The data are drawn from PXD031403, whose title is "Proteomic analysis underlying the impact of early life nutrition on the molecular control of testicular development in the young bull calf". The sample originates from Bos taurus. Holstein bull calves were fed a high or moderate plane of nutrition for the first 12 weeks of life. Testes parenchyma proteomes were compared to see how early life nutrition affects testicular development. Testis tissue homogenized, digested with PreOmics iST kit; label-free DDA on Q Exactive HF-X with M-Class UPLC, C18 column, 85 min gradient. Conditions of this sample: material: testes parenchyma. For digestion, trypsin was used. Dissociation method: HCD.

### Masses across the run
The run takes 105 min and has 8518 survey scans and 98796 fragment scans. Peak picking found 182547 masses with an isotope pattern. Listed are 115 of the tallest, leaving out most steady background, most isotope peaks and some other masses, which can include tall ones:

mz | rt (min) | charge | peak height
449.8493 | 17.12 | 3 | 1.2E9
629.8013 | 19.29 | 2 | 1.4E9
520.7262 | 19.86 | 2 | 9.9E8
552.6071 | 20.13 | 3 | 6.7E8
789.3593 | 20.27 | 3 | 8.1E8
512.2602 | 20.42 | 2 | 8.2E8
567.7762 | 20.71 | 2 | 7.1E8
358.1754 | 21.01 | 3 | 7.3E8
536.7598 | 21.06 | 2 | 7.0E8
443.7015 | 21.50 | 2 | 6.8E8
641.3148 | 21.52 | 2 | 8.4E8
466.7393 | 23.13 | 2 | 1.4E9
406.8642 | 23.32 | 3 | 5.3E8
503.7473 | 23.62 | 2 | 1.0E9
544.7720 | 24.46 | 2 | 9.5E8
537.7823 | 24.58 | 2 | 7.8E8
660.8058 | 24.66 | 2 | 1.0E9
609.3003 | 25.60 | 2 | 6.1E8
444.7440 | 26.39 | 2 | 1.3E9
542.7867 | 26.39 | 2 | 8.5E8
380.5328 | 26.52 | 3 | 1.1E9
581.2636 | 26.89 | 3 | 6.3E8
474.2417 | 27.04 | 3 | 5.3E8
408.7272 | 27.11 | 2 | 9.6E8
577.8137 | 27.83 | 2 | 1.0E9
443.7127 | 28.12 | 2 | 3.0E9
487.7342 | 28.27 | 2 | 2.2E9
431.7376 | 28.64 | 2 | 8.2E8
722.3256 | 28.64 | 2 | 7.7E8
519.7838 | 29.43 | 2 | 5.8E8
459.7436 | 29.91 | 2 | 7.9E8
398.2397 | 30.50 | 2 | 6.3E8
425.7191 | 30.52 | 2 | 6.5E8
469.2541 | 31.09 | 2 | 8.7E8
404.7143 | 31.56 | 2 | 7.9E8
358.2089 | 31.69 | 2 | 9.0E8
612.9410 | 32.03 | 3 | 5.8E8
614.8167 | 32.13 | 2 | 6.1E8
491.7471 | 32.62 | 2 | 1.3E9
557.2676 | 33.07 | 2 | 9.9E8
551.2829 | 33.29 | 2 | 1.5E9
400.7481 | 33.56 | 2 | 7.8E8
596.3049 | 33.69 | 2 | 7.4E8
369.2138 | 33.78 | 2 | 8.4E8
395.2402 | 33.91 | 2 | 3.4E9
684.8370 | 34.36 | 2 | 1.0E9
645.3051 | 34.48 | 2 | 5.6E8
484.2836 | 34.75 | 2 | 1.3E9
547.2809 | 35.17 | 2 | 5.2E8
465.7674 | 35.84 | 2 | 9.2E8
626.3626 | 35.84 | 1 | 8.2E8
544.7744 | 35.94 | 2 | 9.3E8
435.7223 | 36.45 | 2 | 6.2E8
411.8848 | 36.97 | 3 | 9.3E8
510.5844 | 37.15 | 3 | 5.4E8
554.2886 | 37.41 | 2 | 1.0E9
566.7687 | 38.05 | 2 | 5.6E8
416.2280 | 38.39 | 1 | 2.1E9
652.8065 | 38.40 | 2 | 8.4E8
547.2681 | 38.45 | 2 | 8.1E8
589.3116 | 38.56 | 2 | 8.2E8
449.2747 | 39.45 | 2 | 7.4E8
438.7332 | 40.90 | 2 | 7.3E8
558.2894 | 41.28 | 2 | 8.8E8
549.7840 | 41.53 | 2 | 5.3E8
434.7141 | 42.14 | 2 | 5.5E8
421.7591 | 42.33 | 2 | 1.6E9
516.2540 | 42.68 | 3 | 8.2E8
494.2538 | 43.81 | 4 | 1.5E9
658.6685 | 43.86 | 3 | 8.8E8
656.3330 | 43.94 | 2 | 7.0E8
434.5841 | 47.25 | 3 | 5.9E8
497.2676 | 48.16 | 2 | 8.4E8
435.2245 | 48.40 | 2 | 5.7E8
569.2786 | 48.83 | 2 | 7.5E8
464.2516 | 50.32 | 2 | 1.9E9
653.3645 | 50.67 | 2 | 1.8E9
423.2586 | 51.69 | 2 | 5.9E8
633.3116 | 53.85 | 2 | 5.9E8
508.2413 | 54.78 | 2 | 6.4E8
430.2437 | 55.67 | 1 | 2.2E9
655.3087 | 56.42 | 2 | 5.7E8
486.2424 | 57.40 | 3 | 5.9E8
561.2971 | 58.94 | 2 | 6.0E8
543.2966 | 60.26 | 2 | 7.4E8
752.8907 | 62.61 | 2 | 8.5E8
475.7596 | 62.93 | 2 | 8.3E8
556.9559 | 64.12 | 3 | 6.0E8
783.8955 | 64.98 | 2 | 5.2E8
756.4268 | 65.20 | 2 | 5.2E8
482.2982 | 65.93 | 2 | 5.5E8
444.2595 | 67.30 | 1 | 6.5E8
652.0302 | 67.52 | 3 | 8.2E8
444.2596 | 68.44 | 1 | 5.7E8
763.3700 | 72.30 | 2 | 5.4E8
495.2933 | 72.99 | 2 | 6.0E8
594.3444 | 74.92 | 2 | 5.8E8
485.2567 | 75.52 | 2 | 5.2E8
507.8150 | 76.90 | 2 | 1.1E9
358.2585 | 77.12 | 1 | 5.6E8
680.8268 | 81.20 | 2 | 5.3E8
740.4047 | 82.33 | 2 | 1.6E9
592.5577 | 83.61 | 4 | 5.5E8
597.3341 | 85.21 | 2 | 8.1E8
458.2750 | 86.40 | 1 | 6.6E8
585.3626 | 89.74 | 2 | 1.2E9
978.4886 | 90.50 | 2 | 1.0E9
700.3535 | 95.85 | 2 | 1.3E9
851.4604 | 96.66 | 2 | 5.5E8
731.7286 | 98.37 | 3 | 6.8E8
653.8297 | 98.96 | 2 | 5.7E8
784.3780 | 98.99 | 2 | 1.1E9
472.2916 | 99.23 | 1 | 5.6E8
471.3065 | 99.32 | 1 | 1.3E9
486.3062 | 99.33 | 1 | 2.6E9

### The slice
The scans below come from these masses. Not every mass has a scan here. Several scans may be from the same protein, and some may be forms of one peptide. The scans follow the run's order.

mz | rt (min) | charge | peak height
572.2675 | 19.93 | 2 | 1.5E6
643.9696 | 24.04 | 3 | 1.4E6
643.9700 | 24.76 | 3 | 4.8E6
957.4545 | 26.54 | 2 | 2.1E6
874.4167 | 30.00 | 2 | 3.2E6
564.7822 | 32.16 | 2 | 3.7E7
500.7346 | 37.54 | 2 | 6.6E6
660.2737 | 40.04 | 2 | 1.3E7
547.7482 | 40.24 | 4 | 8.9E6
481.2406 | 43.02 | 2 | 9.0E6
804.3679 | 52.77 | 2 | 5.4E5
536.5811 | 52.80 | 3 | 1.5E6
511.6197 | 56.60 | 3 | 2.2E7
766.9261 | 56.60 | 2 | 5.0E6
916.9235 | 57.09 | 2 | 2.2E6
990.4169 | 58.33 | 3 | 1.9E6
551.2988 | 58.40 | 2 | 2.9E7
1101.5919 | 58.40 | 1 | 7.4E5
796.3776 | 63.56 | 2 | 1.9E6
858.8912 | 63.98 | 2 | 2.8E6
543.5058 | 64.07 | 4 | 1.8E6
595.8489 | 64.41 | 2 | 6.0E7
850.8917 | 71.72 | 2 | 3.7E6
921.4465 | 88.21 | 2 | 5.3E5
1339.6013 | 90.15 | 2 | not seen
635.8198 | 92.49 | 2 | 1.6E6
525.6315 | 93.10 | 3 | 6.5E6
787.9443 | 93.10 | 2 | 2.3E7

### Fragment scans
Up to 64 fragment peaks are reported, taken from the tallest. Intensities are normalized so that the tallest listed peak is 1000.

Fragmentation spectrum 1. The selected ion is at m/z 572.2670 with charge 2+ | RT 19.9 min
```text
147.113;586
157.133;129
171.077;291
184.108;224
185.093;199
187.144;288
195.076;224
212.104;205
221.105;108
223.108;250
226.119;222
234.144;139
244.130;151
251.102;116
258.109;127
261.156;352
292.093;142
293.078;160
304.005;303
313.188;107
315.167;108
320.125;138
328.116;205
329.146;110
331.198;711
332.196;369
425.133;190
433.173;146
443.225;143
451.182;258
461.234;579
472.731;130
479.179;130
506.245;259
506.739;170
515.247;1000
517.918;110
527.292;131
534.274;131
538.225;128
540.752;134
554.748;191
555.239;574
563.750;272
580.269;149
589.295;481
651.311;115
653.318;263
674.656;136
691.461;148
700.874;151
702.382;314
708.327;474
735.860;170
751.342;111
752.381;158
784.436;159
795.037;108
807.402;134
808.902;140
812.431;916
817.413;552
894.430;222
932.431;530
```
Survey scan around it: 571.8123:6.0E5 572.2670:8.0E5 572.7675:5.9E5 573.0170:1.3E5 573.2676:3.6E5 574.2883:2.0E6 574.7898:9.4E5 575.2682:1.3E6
Sequences that fit:
#1 NPDDLQEANK (firm, 99%)
Protein: Golgi associated, gamma adaptin ear containing, ARF binding protein 3 (GGA3, G5E690)
Ions assigned:
ion	m/z
y9^2	515.247
y1	147.113
y4	461.234
b5	555.239
y7	817.413
y8	932.431
y5	589.295
y3	332.196
y2	261.156
y6	702.382
precursor-NH3^2	563.750
y9-H2O^2	506.245
a2	184.108
b2-NH3	195.076
int. PDD	328.116
b2	212.104
b4-NH3	425.133
y9-NH3^2	506.739
y2-NH3	244.130
y4-H2O	443.225
int. QE	258.109
int. QEA	329.146
y3-NH3	315.167
Probably co-isolated: SYSVGASGSSSR/2 at m/z 572.77, with b2 251.102, y6 580.269, y7 651.311, y8 708.327, y9 807.402, y10 894.430

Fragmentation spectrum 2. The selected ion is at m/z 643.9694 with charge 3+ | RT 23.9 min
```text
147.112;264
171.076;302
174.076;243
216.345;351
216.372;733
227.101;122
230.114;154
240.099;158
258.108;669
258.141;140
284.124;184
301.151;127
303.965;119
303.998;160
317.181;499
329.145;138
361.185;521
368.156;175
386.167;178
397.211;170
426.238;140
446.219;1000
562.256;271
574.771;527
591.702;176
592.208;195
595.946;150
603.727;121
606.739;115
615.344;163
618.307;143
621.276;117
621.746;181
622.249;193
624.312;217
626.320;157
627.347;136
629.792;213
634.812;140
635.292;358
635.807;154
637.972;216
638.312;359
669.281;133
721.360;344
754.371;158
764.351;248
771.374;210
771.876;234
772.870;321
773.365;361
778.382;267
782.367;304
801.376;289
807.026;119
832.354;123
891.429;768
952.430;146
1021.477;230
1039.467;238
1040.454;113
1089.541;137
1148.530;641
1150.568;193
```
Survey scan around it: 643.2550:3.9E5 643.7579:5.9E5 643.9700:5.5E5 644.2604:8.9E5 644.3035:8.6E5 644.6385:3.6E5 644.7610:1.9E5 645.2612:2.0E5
Sequences that fit:
#1 SGP(+15.99)AGPEGLP(+15.99)GSP(+15.99)GPP(+15.99)GHP(+15.99)GK (fair, 70%)
Protein: Collagen type IV alpha 3 chain (COL4A3, F1MZU6), if the peptide is right
Ions assigned:
ion	m/z
y9^2	446.219
y9	891.429
b3	258.108
y12	1148.530
y12^2	574.771
y7^2	361.185
y3	317.181
y16^2+i	773.365
precursor-H2O^3+i	638.312
y7	721.360
y16^2	772.870
b9	782.367
int. GP(+15.99)	171.076
y17^2	801.376
y8	778.382
y1	147.112
b9-H2O	764.351
b12	1039.467
y6	624.312
precursor-H2O^3	637.972
int. GPE	284.124
b5	386.167
b5-H2O	368.156
b3-H2O	240.099
a9	754.371
a3	230.114
y19^3	595.946
b11	952.430
b4	329.145
b8	669.281
a4	301.151
int. PE	227.101

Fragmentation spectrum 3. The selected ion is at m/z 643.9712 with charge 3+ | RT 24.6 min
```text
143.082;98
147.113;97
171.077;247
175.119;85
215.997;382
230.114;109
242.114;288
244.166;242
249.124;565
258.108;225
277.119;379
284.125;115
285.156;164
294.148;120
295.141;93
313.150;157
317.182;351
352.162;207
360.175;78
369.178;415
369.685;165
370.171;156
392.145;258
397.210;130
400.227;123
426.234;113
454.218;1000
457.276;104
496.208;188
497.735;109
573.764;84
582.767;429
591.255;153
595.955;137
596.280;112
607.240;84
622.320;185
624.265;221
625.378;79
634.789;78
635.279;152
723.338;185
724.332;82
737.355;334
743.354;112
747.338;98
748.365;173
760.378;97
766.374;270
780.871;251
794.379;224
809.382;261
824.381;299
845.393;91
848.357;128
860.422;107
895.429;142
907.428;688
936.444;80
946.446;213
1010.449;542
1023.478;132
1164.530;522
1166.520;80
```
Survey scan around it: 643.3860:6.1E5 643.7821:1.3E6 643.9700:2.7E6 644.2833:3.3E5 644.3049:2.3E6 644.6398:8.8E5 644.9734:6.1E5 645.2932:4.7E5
Sequences that fit:
#1 SGPAGPEGLP(+15.99)GSP(+15.99)GP(+15.99)P(+15.99)GHP(+15.99)GK (fair, 70%)
Protein: Collagen type IV alpha 3 chain (COL4A3, F1MZU6), if the peptide is right
Ions assigned:
ion	m/z
y9^2	454.218
y9	907.428
y12	1164.530
y12^2	582.767
y7^2	369.178
y3	317.182
y7	737.355
b3	242.114
b9	766.374
y17^2	809.382
y16^2	780.871
int. P(+15.99)G	171.077
int. P(+15.99)GS	258.108
y8	794.379
b5-H2O	352.162
y15-H2O^2	723.338
b9-H2O	748.365
a4	285.156
b4	313.150
b5	370.171
int. P(+15.99)GP(+15.99)P(+15.99)GH	591.255
b8-H2O	635.279
y19^3	595.955
b12	1023.478
int. PEGL	397.210
int. GPE	284.125
y10^2	497.735
int. P(+15.99)G-CO	143.082
y1	147.113
b4-H2O	295.141
y12-H2O^2	573.764
b11	936.444

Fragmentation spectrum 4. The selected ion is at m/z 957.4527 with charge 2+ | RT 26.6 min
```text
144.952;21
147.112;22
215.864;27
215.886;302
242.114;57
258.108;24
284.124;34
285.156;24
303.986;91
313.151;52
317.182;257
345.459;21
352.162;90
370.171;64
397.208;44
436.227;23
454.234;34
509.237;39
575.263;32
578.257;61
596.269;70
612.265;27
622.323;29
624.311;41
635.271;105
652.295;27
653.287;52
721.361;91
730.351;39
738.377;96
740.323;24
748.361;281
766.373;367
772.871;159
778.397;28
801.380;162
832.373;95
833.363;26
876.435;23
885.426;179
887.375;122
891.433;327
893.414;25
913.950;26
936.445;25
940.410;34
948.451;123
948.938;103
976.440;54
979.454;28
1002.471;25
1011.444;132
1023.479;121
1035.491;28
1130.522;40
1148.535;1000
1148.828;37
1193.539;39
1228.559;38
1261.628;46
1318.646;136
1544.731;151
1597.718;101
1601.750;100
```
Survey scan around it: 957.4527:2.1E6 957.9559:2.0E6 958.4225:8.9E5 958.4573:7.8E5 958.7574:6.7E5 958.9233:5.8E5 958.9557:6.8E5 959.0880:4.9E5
Sequences that fit:
#1 SGPAGPEGLP(+15.99)GSP(+15.99)GPP(+15.99)GHP(+15.99)GK (fair, 75%)
Protein: Collagen type IV alpha 3 chain (COL4A3, F1MZU6), if the peptide is right
Ions assigned:
ion	m/z
y12	1148.535
b9	766.373
y9	891.433
b9-H2O	748.361
y3	317.182
y19^2	885.426
y17^2	801.380
y16^2	772.871
y16	1544.731
y14	1318.646
precursor-H2O^2	948.451
b12	1023.479
b8-H2O	635.271
precursor-NH3^2	948.938
b18	1597.718
y17	1601.750
a9	738.377
y7	721.361
b5-H2O	352.162
b7	596.269
b5	370.171
b7-H2O	578.257
b3	242.114
b8	653.287
b4	313.151
y13	1261.628
int. PEGL	397.208
y6	624.311
y12-H2O	1130.522
y11-H2O^2	509.237
b14	1193.539
y4	454.234
int. GPE	284.124
y8	778.397
y11	1035.491
y20^2	913.950
b11	936.445
int. P(+15.99)GS	258.108
a4	285.156
y19-H2O^2	876.435
y4-H2O	436.227
y1	147.112

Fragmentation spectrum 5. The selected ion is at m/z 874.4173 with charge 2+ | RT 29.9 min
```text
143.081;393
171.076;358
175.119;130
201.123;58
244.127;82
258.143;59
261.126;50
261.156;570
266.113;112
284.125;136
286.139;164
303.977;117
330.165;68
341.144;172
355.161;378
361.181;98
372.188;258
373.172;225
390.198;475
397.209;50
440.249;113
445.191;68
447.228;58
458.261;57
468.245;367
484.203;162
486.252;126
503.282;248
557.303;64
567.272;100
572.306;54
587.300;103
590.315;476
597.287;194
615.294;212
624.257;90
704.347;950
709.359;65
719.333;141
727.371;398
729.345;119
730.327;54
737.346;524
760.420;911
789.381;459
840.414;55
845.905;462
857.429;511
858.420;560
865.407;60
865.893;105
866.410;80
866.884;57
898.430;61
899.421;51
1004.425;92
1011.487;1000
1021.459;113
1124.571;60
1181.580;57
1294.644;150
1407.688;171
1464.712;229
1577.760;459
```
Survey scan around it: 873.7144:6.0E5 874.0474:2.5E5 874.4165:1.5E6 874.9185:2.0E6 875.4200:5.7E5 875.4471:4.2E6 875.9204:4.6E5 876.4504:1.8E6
Sequences that fit:
#1 GP(+15.99)P(+15.99)GP(+15.99)P(+15.99)GLP(+15.99)GNP(+15.99)GPVGER (fair, 75%)
Protein: Collagen type IV alpha 3 chain (COL4A3, F1MZU6), if the peptide is right
Ions assigned:
ion	m/z
y10	1011.487
y14^2	704.347
b8	737.346
y17^2	845.905
y16	1577.760
y16^2	789.381
y7	727.371
a2	143.081
b2	171.076
y15	1464.712
b4	341.144
y14	1407.688
int. VGE	286.139
y13	1294.644
b8-H2O	719.333
b3	284.125
y1	175.119
b11	1021.459
b3-H2O	266.113
precursor-NH3^2	865.893
y3	361.181
b11-NH3	1004.425
b7	624.257
y7-H2O	709.359
y5	557.303
y9	898.430
y11	1124.571
precursor-H2O^2	865.407
y12	1181.580
int. P(+15.99)P(+15.99)GL	397.209

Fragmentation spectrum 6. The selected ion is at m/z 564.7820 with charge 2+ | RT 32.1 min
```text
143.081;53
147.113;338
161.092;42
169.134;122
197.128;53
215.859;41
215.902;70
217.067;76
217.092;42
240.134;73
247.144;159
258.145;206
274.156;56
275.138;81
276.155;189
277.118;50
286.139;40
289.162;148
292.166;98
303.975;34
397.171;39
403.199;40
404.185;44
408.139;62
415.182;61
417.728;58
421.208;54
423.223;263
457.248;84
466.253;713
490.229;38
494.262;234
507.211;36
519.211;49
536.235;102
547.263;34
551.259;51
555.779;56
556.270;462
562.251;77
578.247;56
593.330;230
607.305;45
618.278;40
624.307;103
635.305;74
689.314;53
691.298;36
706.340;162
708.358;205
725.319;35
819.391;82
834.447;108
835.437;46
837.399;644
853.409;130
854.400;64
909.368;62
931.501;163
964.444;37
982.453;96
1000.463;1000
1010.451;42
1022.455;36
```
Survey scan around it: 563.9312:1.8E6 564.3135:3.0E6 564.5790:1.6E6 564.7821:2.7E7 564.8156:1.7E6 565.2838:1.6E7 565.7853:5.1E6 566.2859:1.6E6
Sequences that fit:
#1 KYEDVAFEK (firm, 99%)
Protein: Calmegin (CLGN, Q3SYT6)
Ions assigned:
ion	m/z
y8	1000.463
y7	837.399
precursor-NH3^2	556.270
y1	147.113
y3	423.223
y4	494.262
y5	593.330
y2-H2O	258.145
y6	708.358
y2	276.155
b6	706.340
b7	853.409
b4	536.235
b2	292.166
b8	982.453
y7-H2O	819.391
b2-NH3	275.138
b5	635.305
int. YED	408.139
int. EDVA	415.182
b2-H2O	274.156
precursor-H2O^2	555.779
b3	421.208
b6-NH3	689.314
int. FE	277.118
b4-NH3	519.211
a5	607.305
b3-NH3	404.185
b3-H2O	403.199
int. DVA	286.139
b5-NH3	618.278
b8-H2O	964.444
int. YEDV	507.211

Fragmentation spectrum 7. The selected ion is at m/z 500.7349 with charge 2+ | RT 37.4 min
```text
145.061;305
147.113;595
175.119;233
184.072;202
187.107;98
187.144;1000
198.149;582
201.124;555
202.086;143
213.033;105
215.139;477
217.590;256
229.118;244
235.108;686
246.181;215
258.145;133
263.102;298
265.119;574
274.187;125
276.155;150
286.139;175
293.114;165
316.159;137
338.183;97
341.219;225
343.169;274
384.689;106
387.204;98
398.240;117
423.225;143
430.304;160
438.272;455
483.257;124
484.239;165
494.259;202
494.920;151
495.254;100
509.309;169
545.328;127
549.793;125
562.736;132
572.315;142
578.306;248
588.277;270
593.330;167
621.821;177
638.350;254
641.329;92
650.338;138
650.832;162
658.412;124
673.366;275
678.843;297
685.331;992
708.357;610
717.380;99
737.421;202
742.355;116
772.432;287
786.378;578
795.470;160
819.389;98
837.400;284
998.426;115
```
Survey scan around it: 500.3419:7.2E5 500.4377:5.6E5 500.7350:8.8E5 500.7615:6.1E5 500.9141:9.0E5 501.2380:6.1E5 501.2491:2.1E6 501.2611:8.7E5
Against scan 6, this peptide measures about 128.09 Da lighter. Shared peaks include scan 6's y1, y2, y3, y4, y5, y6 and y7. Moved by the same mass: scan 6's b3 to 293.114 (b2 here).
Sequences that fit:
#1 YEDVAFEK (firm, 99%)
Protein: Calmegin (CLGN, Q3SYT6)
Ions assigned:
ion	m/z
y6	708.357
y1	147.113
a2	265.119
y7	837.400
y4	494.259
y5	593.330
b2	293.114
y2	276.155
y3	423.225
y2-H2O	258.145
y7-H2O	819.389
Probably co-isolated: DFVEAPPPK/2 at m/z 500.26, with b2 263.102, y3 341.219, y4 438.272, y5 509.309, y6 638.350, y7 737.421

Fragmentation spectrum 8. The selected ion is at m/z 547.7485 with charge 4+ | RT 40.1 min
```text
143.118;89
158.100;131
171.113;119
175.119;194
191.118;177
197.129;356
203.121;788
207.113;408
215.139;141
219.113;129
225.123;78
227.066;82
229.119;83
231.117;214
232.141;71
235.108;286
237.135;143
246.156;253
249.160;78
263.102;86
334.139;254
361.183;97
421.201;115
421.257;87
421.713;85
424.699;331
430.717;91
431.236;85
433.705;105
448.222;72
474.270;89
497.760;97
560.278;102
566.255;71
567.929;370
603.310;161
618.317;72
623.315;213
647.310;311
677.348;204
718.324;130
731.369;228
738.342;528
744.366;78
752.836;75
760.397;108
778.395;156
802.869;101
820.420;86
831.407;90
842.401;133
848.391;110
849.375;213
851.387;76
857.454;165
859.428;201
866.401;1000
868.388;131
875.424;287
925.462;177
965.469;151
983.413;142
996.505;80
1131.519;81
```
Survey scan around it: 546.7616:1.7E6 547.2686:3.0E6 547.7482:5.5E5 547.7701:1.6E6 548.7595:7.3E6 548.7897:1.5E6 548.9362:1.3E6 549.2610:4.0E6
Sequences that fit:
#1 EIEDPTDEKPDDWDERAK (tentative, 60%)
Protein: Calmegin (CLGN, Q3SYT6), if the peptide is right
Ions assigned:
ion	m/z
y14^3	567.929
a2	215.139
y13^2	802.869
y9	1131.519
b2-H2O	225.123
y14^2	851.387
y5	618.317
y9^2	566.255
Probably co-isolated: FADLSEAANR/2 at m/z 547.27, with y1 175.119, b2 219.113, b3 334.139, y4 431.236, y5 560.278, y6 647.310, y7 760.397, y8 875.424

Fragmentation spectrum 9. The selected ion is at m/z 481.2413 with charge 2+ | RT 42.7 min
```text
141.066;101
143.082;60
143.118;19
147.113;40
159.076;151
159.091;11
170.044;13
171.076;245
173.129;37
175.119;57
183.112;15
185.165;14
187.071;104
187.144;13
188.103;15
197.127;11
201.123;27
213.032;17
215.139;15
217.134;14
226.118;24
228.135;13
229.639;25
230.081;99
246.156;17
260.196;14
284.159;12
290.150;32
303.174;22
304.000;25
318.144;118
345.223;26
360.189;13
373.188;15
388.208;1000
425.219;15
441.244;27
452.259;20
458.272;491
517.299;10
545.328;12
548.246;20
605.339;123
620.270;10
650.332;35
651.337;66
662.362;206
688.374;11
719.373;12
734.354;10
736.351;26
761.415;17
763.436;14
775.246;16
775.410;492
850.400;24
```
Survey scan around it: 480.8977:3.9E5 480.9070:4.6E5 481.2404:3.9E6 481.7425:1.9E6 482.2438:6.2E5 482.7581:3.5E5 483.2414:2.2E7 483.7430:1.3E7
Sequences that fit:
#1 GEP(+15.99)GFP(+15.99)GLR (good, 90%)
Protein: Collagen type IV alpha 3 chain (COL4A3, F1MZU6)
Ions assigned:
ion	m/z
y7^2	388.208
y7	775.410
y4	458.272
int. P(+15.99)G	171.076
y6	662.362
a2	159.076
y5	605.339
int. P(+15.99)GF	318.144
b2	187.071
int. P(+15.99)G-CO	143.082
y1	175.119
y4-NH3	441.244
y3	345.223
y4^2	229.639
y5^2	303.174
int. P(+15.99)GL	284.159

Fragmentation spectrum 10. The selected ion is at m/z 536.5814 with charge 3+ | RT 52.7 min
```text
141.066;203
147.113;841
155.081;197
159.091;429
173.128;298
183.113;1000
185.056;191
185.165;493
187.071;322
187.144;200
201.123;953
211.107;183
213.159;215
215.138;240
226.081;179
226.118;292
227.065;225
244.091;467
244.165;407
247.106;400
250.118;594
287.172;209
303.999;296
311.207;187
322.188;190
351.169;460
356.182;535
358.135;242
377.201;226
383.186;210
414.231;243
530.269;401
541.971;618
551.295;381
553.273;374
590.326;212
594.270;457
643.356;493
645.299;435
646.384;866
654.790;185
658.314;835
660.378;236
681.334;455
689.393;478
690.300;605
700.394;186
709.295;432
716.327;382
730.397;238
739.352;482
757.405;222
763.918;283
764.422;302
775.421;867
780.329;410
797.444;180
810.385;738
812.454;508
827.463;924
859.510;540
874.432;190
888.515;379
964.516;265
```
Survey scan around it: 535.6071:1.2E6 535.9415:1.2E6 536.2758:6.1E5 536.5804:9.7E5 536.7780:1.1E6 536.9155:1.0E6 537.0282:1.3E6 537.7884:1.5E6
Sequences that fit:
#1 EVADRWAADGWGM(+15.99)K (firm, 99%)
Protein: Calmegin (CLGN, Q3SYT6)
Ions assigned:
ion	m/z
a2	201.123
y1	147.113
y12-CH4SO^2	658.314
b7-H2O	810.385
y12^2	690.300
b6-H2O	739.352
int. ADG	244.091
y3	351.169
y5	594.270
y6-CH4SO	645.299
y6	709.295
W immonium	159.091
y7	780.329
y5-CH4SO	530.269
b5-H2O	553.273
y3-CH4SO	287.172
y11^2	654.790
b2-H2O	211.107

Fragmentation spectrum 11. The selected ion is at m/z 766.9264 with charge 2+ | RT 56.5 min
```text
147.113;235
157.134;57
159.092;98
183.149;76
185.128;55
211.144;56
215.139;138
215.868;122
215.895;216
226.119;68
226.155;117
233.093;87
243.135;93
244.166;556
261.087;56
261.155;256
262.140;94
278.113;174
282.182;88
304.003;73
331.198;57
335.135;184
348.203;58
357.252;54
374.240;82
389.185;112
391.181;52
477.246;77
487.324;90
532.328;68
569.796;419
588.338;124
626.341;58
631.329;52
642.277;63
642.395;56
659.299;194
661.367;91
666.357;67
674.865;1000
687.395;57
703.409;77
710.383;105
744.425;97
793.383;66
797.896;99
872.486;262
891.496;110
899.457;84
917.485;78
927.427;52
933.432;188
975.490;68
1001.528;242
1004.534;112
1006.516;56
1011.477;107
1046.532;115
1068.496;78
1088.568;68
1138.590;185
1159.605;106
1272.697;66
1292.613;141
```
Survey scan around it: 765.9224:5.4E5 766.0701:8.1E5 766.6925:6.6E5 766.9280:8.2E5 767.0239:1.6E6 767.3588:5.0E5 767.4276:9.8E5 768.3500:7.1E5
Sequences that fit:
#1 LAPLHEGGAAELLNK (firm, 99%)
Protein: Leucine zipper transcription factor-like protein 1 (LZTFL1, Q3ZBL4)
Ions assigned:
ion	m/z
y13^2	674.865
y11^2	569.796
y9	872.486
y2	261.155
y10	1001.528
y1	147.113
y11	1138.590
b11	1046.532
b12	1159.605
y14^2	710.383
b6	661.367
y4	487.324
b3	282.182
y3	374.240
b10	917.485
int. PLHE	477.246
int. PL-CO	183.149
b5	532.328
y13-NH3^2	666.357
b13	1272.697
y12^2	626.341
int. PLH	348.203
a2	157.134
int. PL	211.144
b2	185.128
Probably co-isolated: IEDGNDFGVAIQEK/2 at m/z 767.87, with b2 243.135, y5 588.338, y7 744.425, y8 891.496, y9 1006.516, y12 1292.613

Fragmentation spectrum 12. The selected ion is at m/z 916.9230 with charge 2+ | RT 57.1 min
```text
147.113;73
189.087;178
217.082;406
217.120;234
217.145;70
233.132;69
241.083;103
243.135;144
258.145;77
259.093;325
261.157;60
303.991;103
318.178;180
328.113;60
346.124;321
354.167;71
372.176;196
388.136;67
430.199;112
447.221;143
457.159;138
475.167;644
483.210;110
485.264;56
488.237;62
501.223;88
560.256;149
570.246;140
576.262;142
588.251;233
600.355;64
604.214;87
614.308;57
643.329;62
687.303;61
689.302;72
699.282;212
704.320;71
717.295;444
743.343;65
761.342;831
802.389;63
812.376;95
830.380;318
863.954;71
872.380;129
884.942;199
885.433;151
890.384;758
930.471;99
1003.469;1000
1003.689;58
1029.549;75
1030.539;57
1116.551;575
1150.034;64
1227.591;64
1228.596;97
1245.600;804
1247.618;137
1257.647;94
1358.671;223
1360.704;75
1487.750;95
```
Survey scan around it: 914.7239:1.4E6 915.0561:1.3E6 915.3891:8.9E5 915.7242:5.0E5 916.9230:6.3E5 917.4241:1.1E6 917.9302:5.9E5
Sequences that fit:
#1 SEEEIEIIEGQEEGNK (firm, 99%)
Protein: Calmegin (CLGN, Q3SYT6)
Ions assigned:
ion	m/z
y9	1003.469
y7	761.342
y11	1245.600
y8	890.384
b4	475.167
y10	1116.551
b6	717.295
b2	217.082
int. EE	259.093
b3	346.124
b7	830.380
b5	588.251
y12	1358.671
b6-H2O	699.282
int. EEI	372.176
y3	318.178
a2	189.087
a5	560.256
int. EI	243.135
y4	447.221
y5	576.262
b5-H2O	570.246
b4-H2O	457.159
y8-H2O	872.380
y4-NH3	430.199
int. EE-H2O	241.083
b7-H2O	812.376
int. EEEI	501.223
y1	147.113
a6	689.302
y6	704.320
int. EEI-H2O	354.167
int. EEE	388.136
y11-H2O	1227.591
y2	261.157
b3-H2O	328.113
int. EIEI	485.264

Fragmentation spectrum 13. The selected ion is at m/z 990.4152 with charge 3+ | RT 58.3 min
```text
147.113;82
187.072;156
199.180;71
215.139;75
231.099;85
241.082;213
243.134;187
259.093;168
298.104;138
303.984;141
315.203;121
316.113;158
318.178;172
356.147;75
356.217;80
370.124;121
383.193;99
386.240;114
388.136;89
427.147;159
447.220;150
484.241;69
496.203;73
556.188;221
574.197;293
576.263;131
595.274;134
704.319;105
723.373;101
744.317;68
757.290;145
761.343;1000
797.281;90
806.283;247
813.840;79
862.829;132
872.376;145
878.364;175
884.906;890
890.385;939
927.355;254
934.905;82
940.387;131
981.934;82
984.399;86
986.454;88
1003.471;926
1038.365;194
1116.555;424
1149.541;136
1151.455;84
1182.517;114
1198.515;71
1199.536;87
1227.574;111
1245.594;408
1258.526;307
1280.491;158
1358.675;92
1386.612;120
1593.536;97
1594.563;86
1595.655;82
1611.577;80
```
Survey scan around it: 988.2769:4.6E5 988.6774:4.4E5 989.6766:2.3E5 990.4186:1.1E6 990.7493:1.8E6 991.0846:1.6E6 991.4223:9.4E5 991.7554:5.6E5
Compared with scan 12, the neutral mass is about 1136.39 Da heavier. Recurring here: that scan's y5, y6, y7, y8, y9, y10, y11 and y12. Moved by the same mass: that scan's b4 to 1611.577 (b13 here).
Sequences that fit:
#1 EEEGEPEEKS(+79.97)EEEIEIIEGQEEGNK (good, 90%)
Protein: Calmegin (CLGN, Q3SYT6)
Ions assigned:
ion	m/z
y7	761.343
y8	890.385
y9	1003.471
y10	1116.555
y11	1245.594
b5	574.197
b15^2	927.355
b13^2	806.283
b5-H2O	556.188
b2-H2O	241.082
int. EI	243.134
b15-H3PO4^2	878.364
y3	318.178
b2	259.093
b4-H2O	427.147
int. EEG	316.113
int. EG	187.072
y4	447.220
y8-H2O	872.376
b13-H3PO4^2	757.290
int. EEG-H2O	298.104
y20-H3PO4^2	1149.541
b14^2	862.829
y5	576.263
b3-H2O	370.124
y11-H2O	1227.574
y6	704.319
b13-H2O	1593.536
y12	1358.675
b13-H2O^2	797.281
b3	388.136
y9-NH3	986.454
a2	231.099
y1	147.113
b16-H3PO4^2	934.905
int. IEI	356.217
b13	1611.577
b14-H3PO4^2	813.840
int. EI-CO	215.139
int. EPE	356.147
y20^2	1198.515
int. PEEK	484.241
y7-NH3	744.317

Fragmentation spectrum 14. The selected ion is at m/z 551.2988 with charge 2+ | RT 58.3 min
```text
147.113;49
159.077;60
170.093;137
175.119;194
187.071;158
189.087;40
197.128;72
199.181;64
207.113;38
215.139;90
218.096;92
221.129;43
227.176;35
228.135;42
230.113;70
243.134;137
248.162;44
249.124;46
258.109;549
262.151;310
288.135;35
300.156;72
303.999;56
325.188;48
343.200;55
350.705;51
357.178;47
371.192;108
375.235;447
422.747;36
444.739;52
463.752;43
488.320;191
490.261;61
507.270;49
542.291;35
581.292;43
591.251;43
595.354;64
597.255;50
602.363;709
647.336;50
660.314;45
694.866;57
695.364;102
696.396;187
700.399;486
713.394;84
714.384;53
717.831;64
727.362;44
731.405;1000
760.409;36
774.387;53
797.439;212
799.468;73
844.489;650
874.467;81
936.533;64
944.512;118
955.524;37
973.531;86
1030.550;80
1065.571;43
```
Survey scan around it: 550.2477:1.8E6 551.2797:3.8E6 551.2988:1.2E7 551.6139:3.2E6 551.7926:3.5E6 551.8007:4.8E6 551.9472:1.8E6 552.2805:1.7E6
Sequences that fit:
#1 AGELENIISR (firm, 99%)
Protein: Collagen type IV alpha 3 chain (COL4A3, F1MZU6)
Ions assigned:
ion	m/z
y6	731.405
y5	602.363
y7	844.489
b3	258.109
y3	375.235
y2	262.151
y1	175.119
y4	488.320
int. GE	187.071
int. EL	243.134
b4	371.192
int. EL-CO	215.139
y8	973.531
y6-H2O	713.394
y9	1030.550
int. GEL	300.156
a3	230.113
int. II-CO	199.181
int. GE-CO	159.077
a4	343.200
y6-NH3	714.384
b6-NH3	597.255
y9-NH3^2	507.270
int. LEN	357.178
b7	727.362
int. NI	228.135
y8-H2O	955.524
y7^2	422.747
int. II	227.176
precursor-H2O^2	542.291
Probably co-isolated: NMQNVEHVPLSLDR/3 at m/z 551.28, with y4 490.261, y6 700.399, y7 799.468, y9 1065.571

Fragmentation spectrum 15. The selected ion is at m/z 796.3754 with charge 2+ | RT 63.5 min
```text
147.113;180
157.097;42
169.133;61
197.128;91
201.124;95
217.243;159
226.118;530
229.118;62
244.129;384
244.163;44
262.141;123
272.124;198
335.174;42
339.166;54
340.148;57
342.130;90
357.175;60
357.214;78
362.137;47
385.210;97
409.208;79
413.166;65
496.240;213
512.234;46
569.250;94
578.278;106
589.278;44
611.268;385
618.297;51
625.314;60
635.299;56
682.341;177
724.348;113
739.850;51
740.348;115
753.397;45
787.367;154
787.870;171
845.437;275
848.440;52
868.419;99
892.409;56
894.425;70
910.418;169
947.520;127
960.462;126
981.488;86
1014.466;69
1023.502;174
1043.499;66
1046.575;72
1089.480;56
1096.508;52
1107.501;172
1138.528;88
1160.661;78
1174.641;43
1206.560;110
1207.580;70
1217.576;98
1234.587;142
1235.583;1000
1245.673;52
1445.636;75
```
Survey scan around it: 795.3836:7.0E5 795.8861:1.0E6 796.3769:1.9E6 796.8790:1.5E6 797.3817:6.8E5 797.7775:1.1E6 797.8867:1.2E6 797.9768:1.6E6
Compared with scan 10, this peptide measures about 15.99 Da lighter. Recurring here: that scan's y1. Moved by the same mass: scan 10's y3 to 335.174, y5 to 578.278.
Sequences that fit:
#1 EVADRWAADGWGMK (good, 90%)
Protein: Calmegin (CLGN, Q3SYT6)
Ions assigned:
ion	m/z
y1	147.113
precursor-NH3^2	787.870
precursor-H2O^2	787.367
b6-NH3	740.348
y5	578.278
a2	201.124
b13	1445.636
b9	1014.466
b2	229.118
y10^2	589.278
y3	335.174
Probably co-isolated: GVDIVM(+15.99)DPLGGSDTAK/2 at m/z 795.89, with b2 157.097, b3 272.124, b4 385.210, y7 635.299, y9 845.437, y10 960.462, y11 1107.501

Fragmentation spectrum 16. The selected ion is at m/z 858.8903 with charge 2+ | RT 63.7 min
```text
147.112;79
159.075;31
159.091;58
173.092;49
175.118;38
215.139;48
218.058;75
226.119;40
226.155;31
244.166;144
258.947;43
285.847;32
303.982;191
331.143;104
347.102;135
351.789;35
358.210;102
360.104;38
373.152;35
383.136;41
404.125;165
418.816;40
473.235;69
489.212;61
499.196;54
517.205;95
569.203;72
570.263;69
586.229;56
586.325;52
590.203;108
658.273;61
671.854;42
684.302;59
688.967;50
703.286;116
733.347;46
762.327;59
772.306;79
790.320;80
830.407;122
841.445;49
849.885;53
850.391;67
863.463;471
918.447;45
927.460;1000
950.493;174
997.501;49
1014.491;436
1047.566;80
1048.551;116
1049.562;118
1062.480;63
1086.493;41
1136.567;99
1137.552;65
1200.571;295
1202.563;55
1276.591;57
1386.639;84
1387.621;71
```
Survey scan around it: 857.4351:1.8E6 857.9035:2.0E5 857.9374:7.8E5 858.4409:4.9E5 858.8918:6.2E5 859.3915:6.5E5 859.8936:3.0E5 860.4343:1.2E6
Sequences that fit:
#1 IGC(+57.02)GEWSPPM(+15.99)IDNPK (firm, 99%)
Protein: Calmegin (CLGN, Q3SYT6)
Ions assigned:
ion	m/z
y8	927.460
y8-CH4SO	863.463
y9	1014.491
y10	1200.571
y9-CH4SO	950.493
int. GC(+57.02)GE	404.125
y2	244.166
int. C(+57.02)GE	347.102
y7	830.407
b6	703.286
b3	331.143
y3	358.210
y10-CH4SO	1136.567
b5	517.205
y12	1386.639
b7	790.320
b7-H2O	772.306
y1	147.112
int. GC(+57.02)	218.058
int. PPM(+15.99)ID	570.263
y4	473.235
precursor-H2O^2+i	850.391
a5	489.212
int. PPM(+15.99)IDN	684.302
a7	762.327
W immonium	159.091
b5-H2O	499.196
precursor-H2O^2	849.885
y5	586.325
y6	733.347
int. GEW	373.152
y2-H2O	226.155

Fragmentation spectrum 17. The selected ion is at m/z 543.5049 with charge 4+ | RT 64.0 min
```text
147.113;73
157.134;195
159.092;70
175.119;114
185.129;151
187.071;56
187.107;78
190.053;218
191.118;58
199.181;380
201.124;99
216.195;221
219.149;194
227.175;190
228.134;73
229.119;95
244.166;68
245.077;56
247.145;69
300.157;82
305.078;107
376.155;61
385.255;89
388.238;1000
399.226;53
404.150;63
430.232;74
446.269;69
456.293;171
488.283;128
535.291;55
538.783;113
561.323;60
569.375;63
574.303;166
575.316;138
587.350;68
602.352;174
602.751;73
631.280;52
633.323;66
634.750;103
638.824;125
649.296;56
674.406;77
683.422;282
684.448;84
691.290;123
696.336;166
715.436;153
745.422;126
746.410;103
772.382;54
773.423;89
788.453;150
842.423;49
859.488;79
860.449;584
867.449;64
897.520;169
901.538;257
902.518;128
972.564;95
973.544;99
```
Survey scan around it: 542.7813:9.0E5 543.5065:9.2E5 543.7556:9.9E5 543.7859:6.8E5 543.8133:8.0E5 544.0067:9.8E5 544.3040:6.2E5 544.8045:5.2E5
Sequences that fit:
#1 VEAWYMDEAADDPRLPHR (firm, 99%)
Protein: Acireductone dioxygenase (ADI1, Q3ZBL1)
Ions assigned:
ion	m/z
y6^2	388.238
y12^2	696.336
y10^2	574.303
y11^2	638.824
y1	175.119
y9^2	538.783
a2	201.124
b2	229.119
b3	300.157
W immonium	159.092
b5	649.296
b5-H2O	631.280
Probably co-isolated: DALNIETAIK/2 at m/z 544.30, with y1 147.113, b2 187.071, y5 561.323, y6 674.406, y7 788.453, y8 901.538

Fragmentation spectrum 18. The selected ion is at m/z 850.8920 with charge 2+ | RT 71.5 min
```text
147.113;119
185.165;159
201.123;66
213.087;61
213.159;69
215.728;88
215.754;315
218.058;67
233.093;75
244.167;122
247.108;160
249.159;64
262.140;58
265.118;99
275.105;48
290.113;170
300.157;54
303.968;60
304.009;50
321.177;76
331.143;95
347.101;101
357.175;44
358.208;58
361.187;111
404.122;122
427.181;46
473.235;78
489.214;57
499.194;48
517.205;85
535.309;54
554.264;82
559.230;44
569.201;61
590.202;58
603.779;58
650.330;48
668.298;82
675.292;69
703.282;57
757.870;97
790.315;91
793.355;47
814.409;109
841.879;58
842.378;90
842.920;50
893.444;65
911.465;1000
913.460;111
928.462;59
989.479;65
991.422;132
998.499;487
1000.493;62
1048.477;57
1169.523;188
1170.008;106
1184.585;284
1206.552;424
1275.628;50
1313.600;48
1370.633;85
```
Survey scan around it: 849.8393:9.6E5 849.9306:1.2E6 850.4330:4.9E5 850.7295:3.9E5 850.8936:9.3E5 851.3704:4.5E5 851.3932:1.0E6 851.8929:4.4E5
Against scan 16, this peptide measures about 16.00 Da lighter. The peaks in common include that scan's b3, b5, b6, b7, y1, y2, y3 and y4. Shifted by that mass: that scan's y7 to 814.409, y8 to 911.465, y9 to 998.499, y10 to 1184.585, y12 to 1370.633.
Sequences that fit:
#1 IGC(+57.02)GEWSPPMIDNPK (firm, 99%)
Protein: Calmegin (CLGN, Q3SYT6)
Ions assigned:
ion	m/z
y8	911.465
y9	998.499
y10	1184.585
y2	244.167
int. GC(+57.02)GE	404.122
y1	147.113
y7	814.409
int. C(+57.02)GE	347.101
b3	331.143
b7	790.315
precursor-NH3^2	842.378
b5	517.205
y12	1370.633
int. PPMID	554.264
y4	473.235
a6	675.292
int. GC(+57.02)	218.058
y8-H2O	893.444
precursor-H2O^2	841.879
y3	358.208
a5	489.214
b6	703.282
b5-H2O	499.194
y11	1313.600

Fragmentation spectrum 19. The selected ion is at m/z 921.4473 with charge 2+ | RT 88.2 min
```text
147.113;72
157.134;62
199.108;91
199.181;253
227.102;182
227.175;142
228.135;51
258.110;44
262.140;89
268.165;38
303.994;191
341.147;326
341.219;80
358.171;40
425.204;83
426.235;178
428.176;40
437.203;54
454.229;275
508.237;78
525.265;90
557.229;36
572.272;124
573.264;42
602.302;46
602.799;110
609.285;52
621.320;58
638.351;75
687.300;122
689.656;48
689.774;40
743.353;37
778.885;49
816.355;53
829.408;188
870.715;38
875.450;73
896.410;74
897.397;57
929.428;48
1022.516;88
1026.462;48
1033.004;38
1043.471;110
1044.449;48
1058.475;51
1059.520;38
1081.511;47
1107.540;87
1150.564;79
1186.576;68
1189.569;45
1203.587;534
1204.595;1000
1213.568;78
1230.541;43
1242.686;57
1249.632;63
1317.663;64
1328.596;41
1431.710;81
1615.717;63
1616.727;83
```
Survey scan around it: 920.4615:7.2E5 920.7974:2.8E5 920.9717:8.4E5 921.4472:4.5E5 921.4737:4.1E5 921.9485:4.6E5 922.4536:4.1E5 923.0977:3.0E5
Sequences that fit:
#1 LLADTDGLNLEN(+0.98)FYDK (firm, 99%)
Protein: Calmegin (CLGN, Q3SYT6)
Ions assigned:
ion	m/z
a2	199.181
b2	227.175
y4	572.272
y5	687.300
y8	1043.471
y2	262.140
y3	425.204
y14+i	1616.727
y10	1213.568
y1	147.113
y14	1615.717
y7	929.428
y11	1328.596

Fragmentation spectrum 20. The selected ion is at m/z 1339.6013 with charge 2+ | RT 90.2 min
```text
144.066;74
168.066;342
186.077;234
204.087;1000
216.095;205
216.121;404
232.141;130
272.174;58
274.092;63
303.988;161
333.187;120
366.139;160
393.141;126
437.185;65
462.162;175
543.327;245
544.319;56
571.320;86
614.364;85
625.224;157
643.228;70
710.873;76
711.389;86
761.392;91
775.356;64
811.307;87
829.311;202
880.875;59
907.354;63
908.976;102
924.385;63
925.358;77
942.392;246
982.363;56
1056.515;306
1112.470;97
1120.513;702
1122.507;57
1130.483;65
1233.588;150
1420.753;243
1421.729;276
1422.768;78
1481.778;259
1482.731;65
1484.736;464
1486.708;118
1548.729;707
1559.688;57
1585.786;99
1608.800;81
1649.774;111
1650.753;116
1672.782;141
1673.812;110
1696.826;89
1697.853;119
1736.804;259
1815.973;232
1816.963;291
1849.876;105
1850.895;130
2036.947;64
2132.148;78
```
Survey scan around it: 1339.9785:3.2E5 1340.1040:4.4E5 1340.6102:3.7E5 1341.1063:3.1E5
Sequences that fit:
#1 NDYSYWLSTPAM(+15.99)IPM(+15.99)DM(+15.99)APITGR (tentative, 45%)
#2 NDYSYWLSTPAM(+15.99)IP(+15.99)MDM(+15.99)APITGR (speculative, 15%)
#3 NDYSYWLSTP(+15.99)AMIPM(+15.99)DM(+15.99)APITGR (speculative, 10%)
Too few site-determining ions to place the modification firmly.
Protein: Collagen type IV alpha 3 chain (COL4A3, F1MZU6), if the peptide is right
Ions assigned (best match):
ion	m/z
y14	1548.729
y10	1120.513
y10-CH4SO	1056.515
y16	1736.804
b7	942.392
y5	543.327
b6	829.311
b4-H2O	462.162
b5-H2O	625.224
y11	1233.588
y17+i	1850.895
y2	232.141
b3	393.141
y3	333.187
y15	1649.774
y17	1849.876
b9-H2O	1112.470
y7	761.392
b6-H2O	811.307
y6	614.364
b7-NH3	925.358
b5	643.228
int. SYW	437.185
b9	1130.483
b7-H2O	924.385

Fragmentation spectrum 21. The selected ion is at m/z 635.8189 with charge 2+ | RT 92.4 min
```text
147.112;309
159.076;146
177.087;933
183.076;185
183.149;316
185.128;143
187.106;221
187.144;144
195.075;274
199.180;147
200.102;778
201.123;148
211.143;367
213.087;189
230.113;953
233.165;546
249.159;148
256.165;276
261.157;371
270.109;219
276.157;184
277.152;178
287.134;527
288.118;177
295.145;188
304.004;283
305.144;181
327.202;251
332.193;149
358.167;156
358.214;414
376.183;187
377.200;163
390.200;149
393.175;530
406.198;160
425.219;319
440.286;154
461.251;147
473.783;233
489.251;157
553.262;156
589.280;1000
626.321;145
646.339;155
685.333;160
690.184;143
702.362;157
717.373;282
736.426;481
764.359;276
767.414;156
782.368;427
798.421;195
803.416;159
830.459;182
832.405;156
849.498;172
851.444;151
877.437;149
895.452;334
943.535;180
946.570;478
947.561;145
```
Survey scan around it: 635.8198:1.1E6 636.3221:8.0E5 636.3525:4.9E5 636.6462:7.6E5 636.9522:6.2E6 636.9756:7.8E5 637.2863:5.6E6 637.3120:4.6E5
Sequences that fit:
#1 TQYLEFLAQSA (firm, 99%)
Protein: Acireductone dioxygenase (ADI1, Q3ZBL1)
Ions assigned:
ion	m/z
b2	230.113
y2	177.087
b3	393.175
y3-H2O	287.134
b6	782.368
b7	895.452
b6-H2O	764.359
b2-NH3	213.087
y4	376.183
y3	305.144
y3-NH3	288.118
int. YLE	406.198
y4-H2O	358.167
int. YLEF	553.262
int. LEF	390.200
b7-H2O	877.437
int. FLA	332.193
y2-H2O	159.076
Probably co-isolated: LFTFHADIC(+57.02)TLPDTEK/3 at m/z 636.65, with y1 147.112, b2 261.157, y3 377.200, y5 589.280, y6 702.362, b6 717.373, y7 803.416

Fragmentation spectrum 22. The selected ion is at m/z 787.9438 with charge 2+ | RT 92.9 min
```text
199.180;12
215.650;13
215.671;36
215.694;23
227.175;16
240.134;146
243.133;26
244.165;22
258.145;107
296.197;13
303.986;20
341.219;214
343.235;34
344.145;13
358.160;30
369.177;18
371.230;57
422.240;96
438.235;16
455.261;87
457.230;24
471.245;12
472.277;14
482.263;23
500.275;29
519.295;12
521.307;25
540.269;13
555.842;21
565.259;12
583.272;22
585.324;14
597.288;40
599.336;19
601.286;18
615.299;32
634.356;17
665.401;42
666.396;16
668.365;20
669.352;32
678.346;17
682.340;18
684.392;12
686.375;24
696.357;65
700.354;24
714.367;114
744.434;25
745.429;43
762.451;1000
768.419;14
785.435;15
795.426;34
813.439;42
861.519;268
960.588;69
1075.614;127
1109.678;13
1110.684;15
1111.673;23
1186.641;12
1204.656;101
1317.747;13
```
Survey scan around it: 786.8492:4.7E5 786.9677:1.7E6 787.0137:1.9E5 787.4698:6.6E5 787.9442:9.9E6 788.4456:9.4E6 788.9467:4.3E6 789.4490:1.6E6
Sequences that fit:
#1 GSLLEDVVPPINPPK (firm, 99%)
Protein: Calmegin (CLGN, Q3SYT6)
Ions assigned:
ion	m/z
y7	762.451
y8	861.519
y3	341.219
b3-H2O	240.134
y10	1075.614
b7	714.367
b3	258.145
y11	1204.656
int. PPIN	422.240
y4	455.261
y9	960.588
b7-H2O	696.357
b4	371.230
y7-NH3	745.429
y6	665.401
b8	813.439
b6-H2O	597.288
a4	343.235
b8-H2O	795.426
b6	615.299
int. LED	358.160
b5	500.275
int. LE	243.133
int. LEDV	457.230
a7	686.375
b5-H2O	482.263
y2	244.165
int. LL	227.175
y4-NH3	438.235
a5	472.277
int. EDV	344.145
y12	1317.747
int. VVP	296.197
int. LL-CO	199.180
int. PPINP	519.295
y11-H2O	1186.641
int. LLED	471.245

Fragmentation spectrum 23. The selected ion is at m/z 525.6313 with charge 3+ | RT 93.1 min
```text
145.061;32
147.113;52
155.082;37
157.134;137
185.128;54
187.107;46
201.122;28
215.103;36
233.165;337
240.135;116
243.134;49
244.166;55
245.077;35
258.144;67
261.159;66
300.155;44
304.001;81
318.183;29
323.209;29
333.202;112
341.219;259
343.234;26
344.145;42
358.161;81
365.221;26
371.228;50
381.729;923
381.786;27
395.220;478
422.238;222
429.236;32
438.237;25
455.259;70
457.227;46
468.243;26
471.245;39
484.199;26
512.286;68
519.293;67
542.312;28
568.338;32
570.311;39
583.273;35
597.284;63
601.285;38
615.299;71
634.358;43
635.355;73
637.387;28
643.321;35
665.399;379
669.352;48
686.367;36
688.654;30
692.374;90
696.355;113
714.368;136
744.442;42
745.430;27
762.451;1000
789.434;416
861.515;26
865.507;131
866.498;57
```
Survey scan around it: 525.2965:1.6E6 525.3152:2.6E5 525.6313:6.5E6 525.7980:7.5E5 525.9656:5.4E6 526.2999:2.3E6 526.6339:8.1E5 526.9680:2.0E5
The same neutral mass as scan 22, in a different charge state and at about the same time. Recurring here: scan 22's b6, b7, y2, y3, y4, y6, y7 and y8.
Sequences that fit:
#1 GSLLEDVVPPINPPK (firm, 99%)
Protein: Calmegin (CLGN, Q3SYT6)
Ions assigned:
ion	m/z
y7	762.451
y7^2	381.729
y6	665.399
y3	341.219
int. PPIN	422.238
b7	714.368
b3-H2O	240.135
b7-H2O	696.355
y6^2	333.202
int. LED	358.161
b6	615.299
y4	455.259
int. PPINP	519.293
b3	258.144
b6-H2O	597.284
y2	244.166
y1	147.113
b4	371.228
int. LE	243.134
int. DV-CO	187.107
int. LEDV	457.227
int. EDV	344.145
int. LLED	471.245
int. DV	215.103
int. ED	245.077
b2	145.061
y3-H2O	323.209
int. SL	201.122
y7-NH3	745.430
a4	343.234
y8	861.515
y4-NH3	438.237

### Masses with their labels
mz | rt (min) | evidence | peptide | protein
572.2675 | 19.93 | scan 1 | NPDDLQEANK | GGA3
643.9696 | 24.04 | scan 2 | SGP(+15.99)AGPEGLP(+15.99)GSP(+15.99)GPP(+15.99)GHP(+15.99)GK (uncertain) | COL4A3, if the peptide is right
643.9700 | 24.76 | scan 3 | SGPAGPEGLP(+15.99)GSP(+15.99)GP(+15.99)P(+15.99)GHP(+15.99)GK (uncertain) | COL4A3, if the peptide is right
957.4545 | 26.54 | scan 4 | SGPAGPEGLP(+15.99)GSP(+15.99)GPP(+15.99)GHP(+15.99)GK (uncertain) | COL4A3, if the peptide is right
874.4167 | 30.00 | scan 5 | GP(+15.99)P(+15.99)GP(+15.99)P(+15.99)GLP(+15.99)GNP(+15.99)GPVGER (uncertain) | COL4A3, if the peptide is right
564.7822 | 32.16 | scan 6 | KYEDVAFEK | CLGN
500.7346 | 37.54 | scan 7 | YEDVAFEK | CLGN
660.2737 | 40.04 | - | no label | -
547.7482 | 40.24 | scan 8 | EIEDPTDEKPDDWDERAK (uncertain) | CLGN, if the peptide is right
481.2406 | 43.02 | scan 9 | GEP(+15.99)GFP(+15.99)GLR | COL4A3
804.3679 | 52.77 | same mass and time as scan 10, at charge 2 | EVADRWAADGWGM(+15.99)K | CLGN
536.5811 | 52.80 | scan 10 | EVADRWAADGWGM(+15.99)K | CLGN
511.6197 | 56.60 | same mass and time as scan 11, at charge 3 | LAPLHEGGAAELLNK | LZTFL1
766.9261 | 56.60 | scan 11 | LAPLHEGGAAELLNK | LZTFL1
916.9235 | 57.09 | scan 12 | SEEEIEIIEGQEEGNK | CLGN
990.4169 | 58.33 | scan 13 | EEEGEPEEKS(+79.97)EEEIEIIEGQEEGNK | CLGN
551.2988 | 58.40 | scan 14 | AGELENIISR | COL4A3
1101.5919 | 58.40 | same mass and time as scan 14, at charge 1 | AGELENIISR | COL4A3
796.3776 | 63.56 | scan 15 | EVADRWAADGWGMK | CLGN
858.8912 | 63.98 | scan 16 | IGC(+57.02)GEWSPPM(+15.99)IDNPK | CLGN
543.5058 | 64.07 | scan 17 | VEAWYMDEAADDPRLPHR | ADI1
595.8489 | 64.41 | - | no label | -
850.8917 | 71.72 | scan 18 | IGC(+57.02)GEWSPPMIDNPK | CLGN
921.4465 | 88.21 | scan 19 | LLADTDGLNLEN(+0.98)FYDK | CLGN
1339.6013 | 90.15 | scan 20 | NDYSYWLSTPAM(+15.99)IPM(+15.99)DM(+15.99)APITGR (only a guess) | COL4A3, if the peptide is right
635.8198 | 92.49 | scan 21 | TQYLEFLAQSA | ADI1
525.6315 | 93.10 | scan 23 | GSLLEDVVPPINPPK | CLGN
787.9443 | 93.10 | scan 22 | GSLLEDVVPPINPPK | CLGN

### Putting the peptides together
- Scans 6, 7, 10, 12, 13, 15, 16, 18, 19, 22 and 23: 8 peptides of Calmegin (CLGN, Q3SYT6). These scans cover residues 154-169, 247-261, 349-363, 430-443, 495-503 and 547-571 of its 606 residues. Scan 8 may belong here too.
- Scans 9 and 14: 2 peptides of Collagen type IV alpha 3 chain (COL4A3, F1MZU6). These scans cover residues 130-138 and 1652-1661 of its 1670 residues. Scans 2, 3, 4, 5 and 20 may belong here too.
- Scans 17 and 21: 2 peptides of Acireductone dioxygenase (ADI1, Q3ZBL1). These scans cover residues 2-19 and 169-179 of its 179 residues.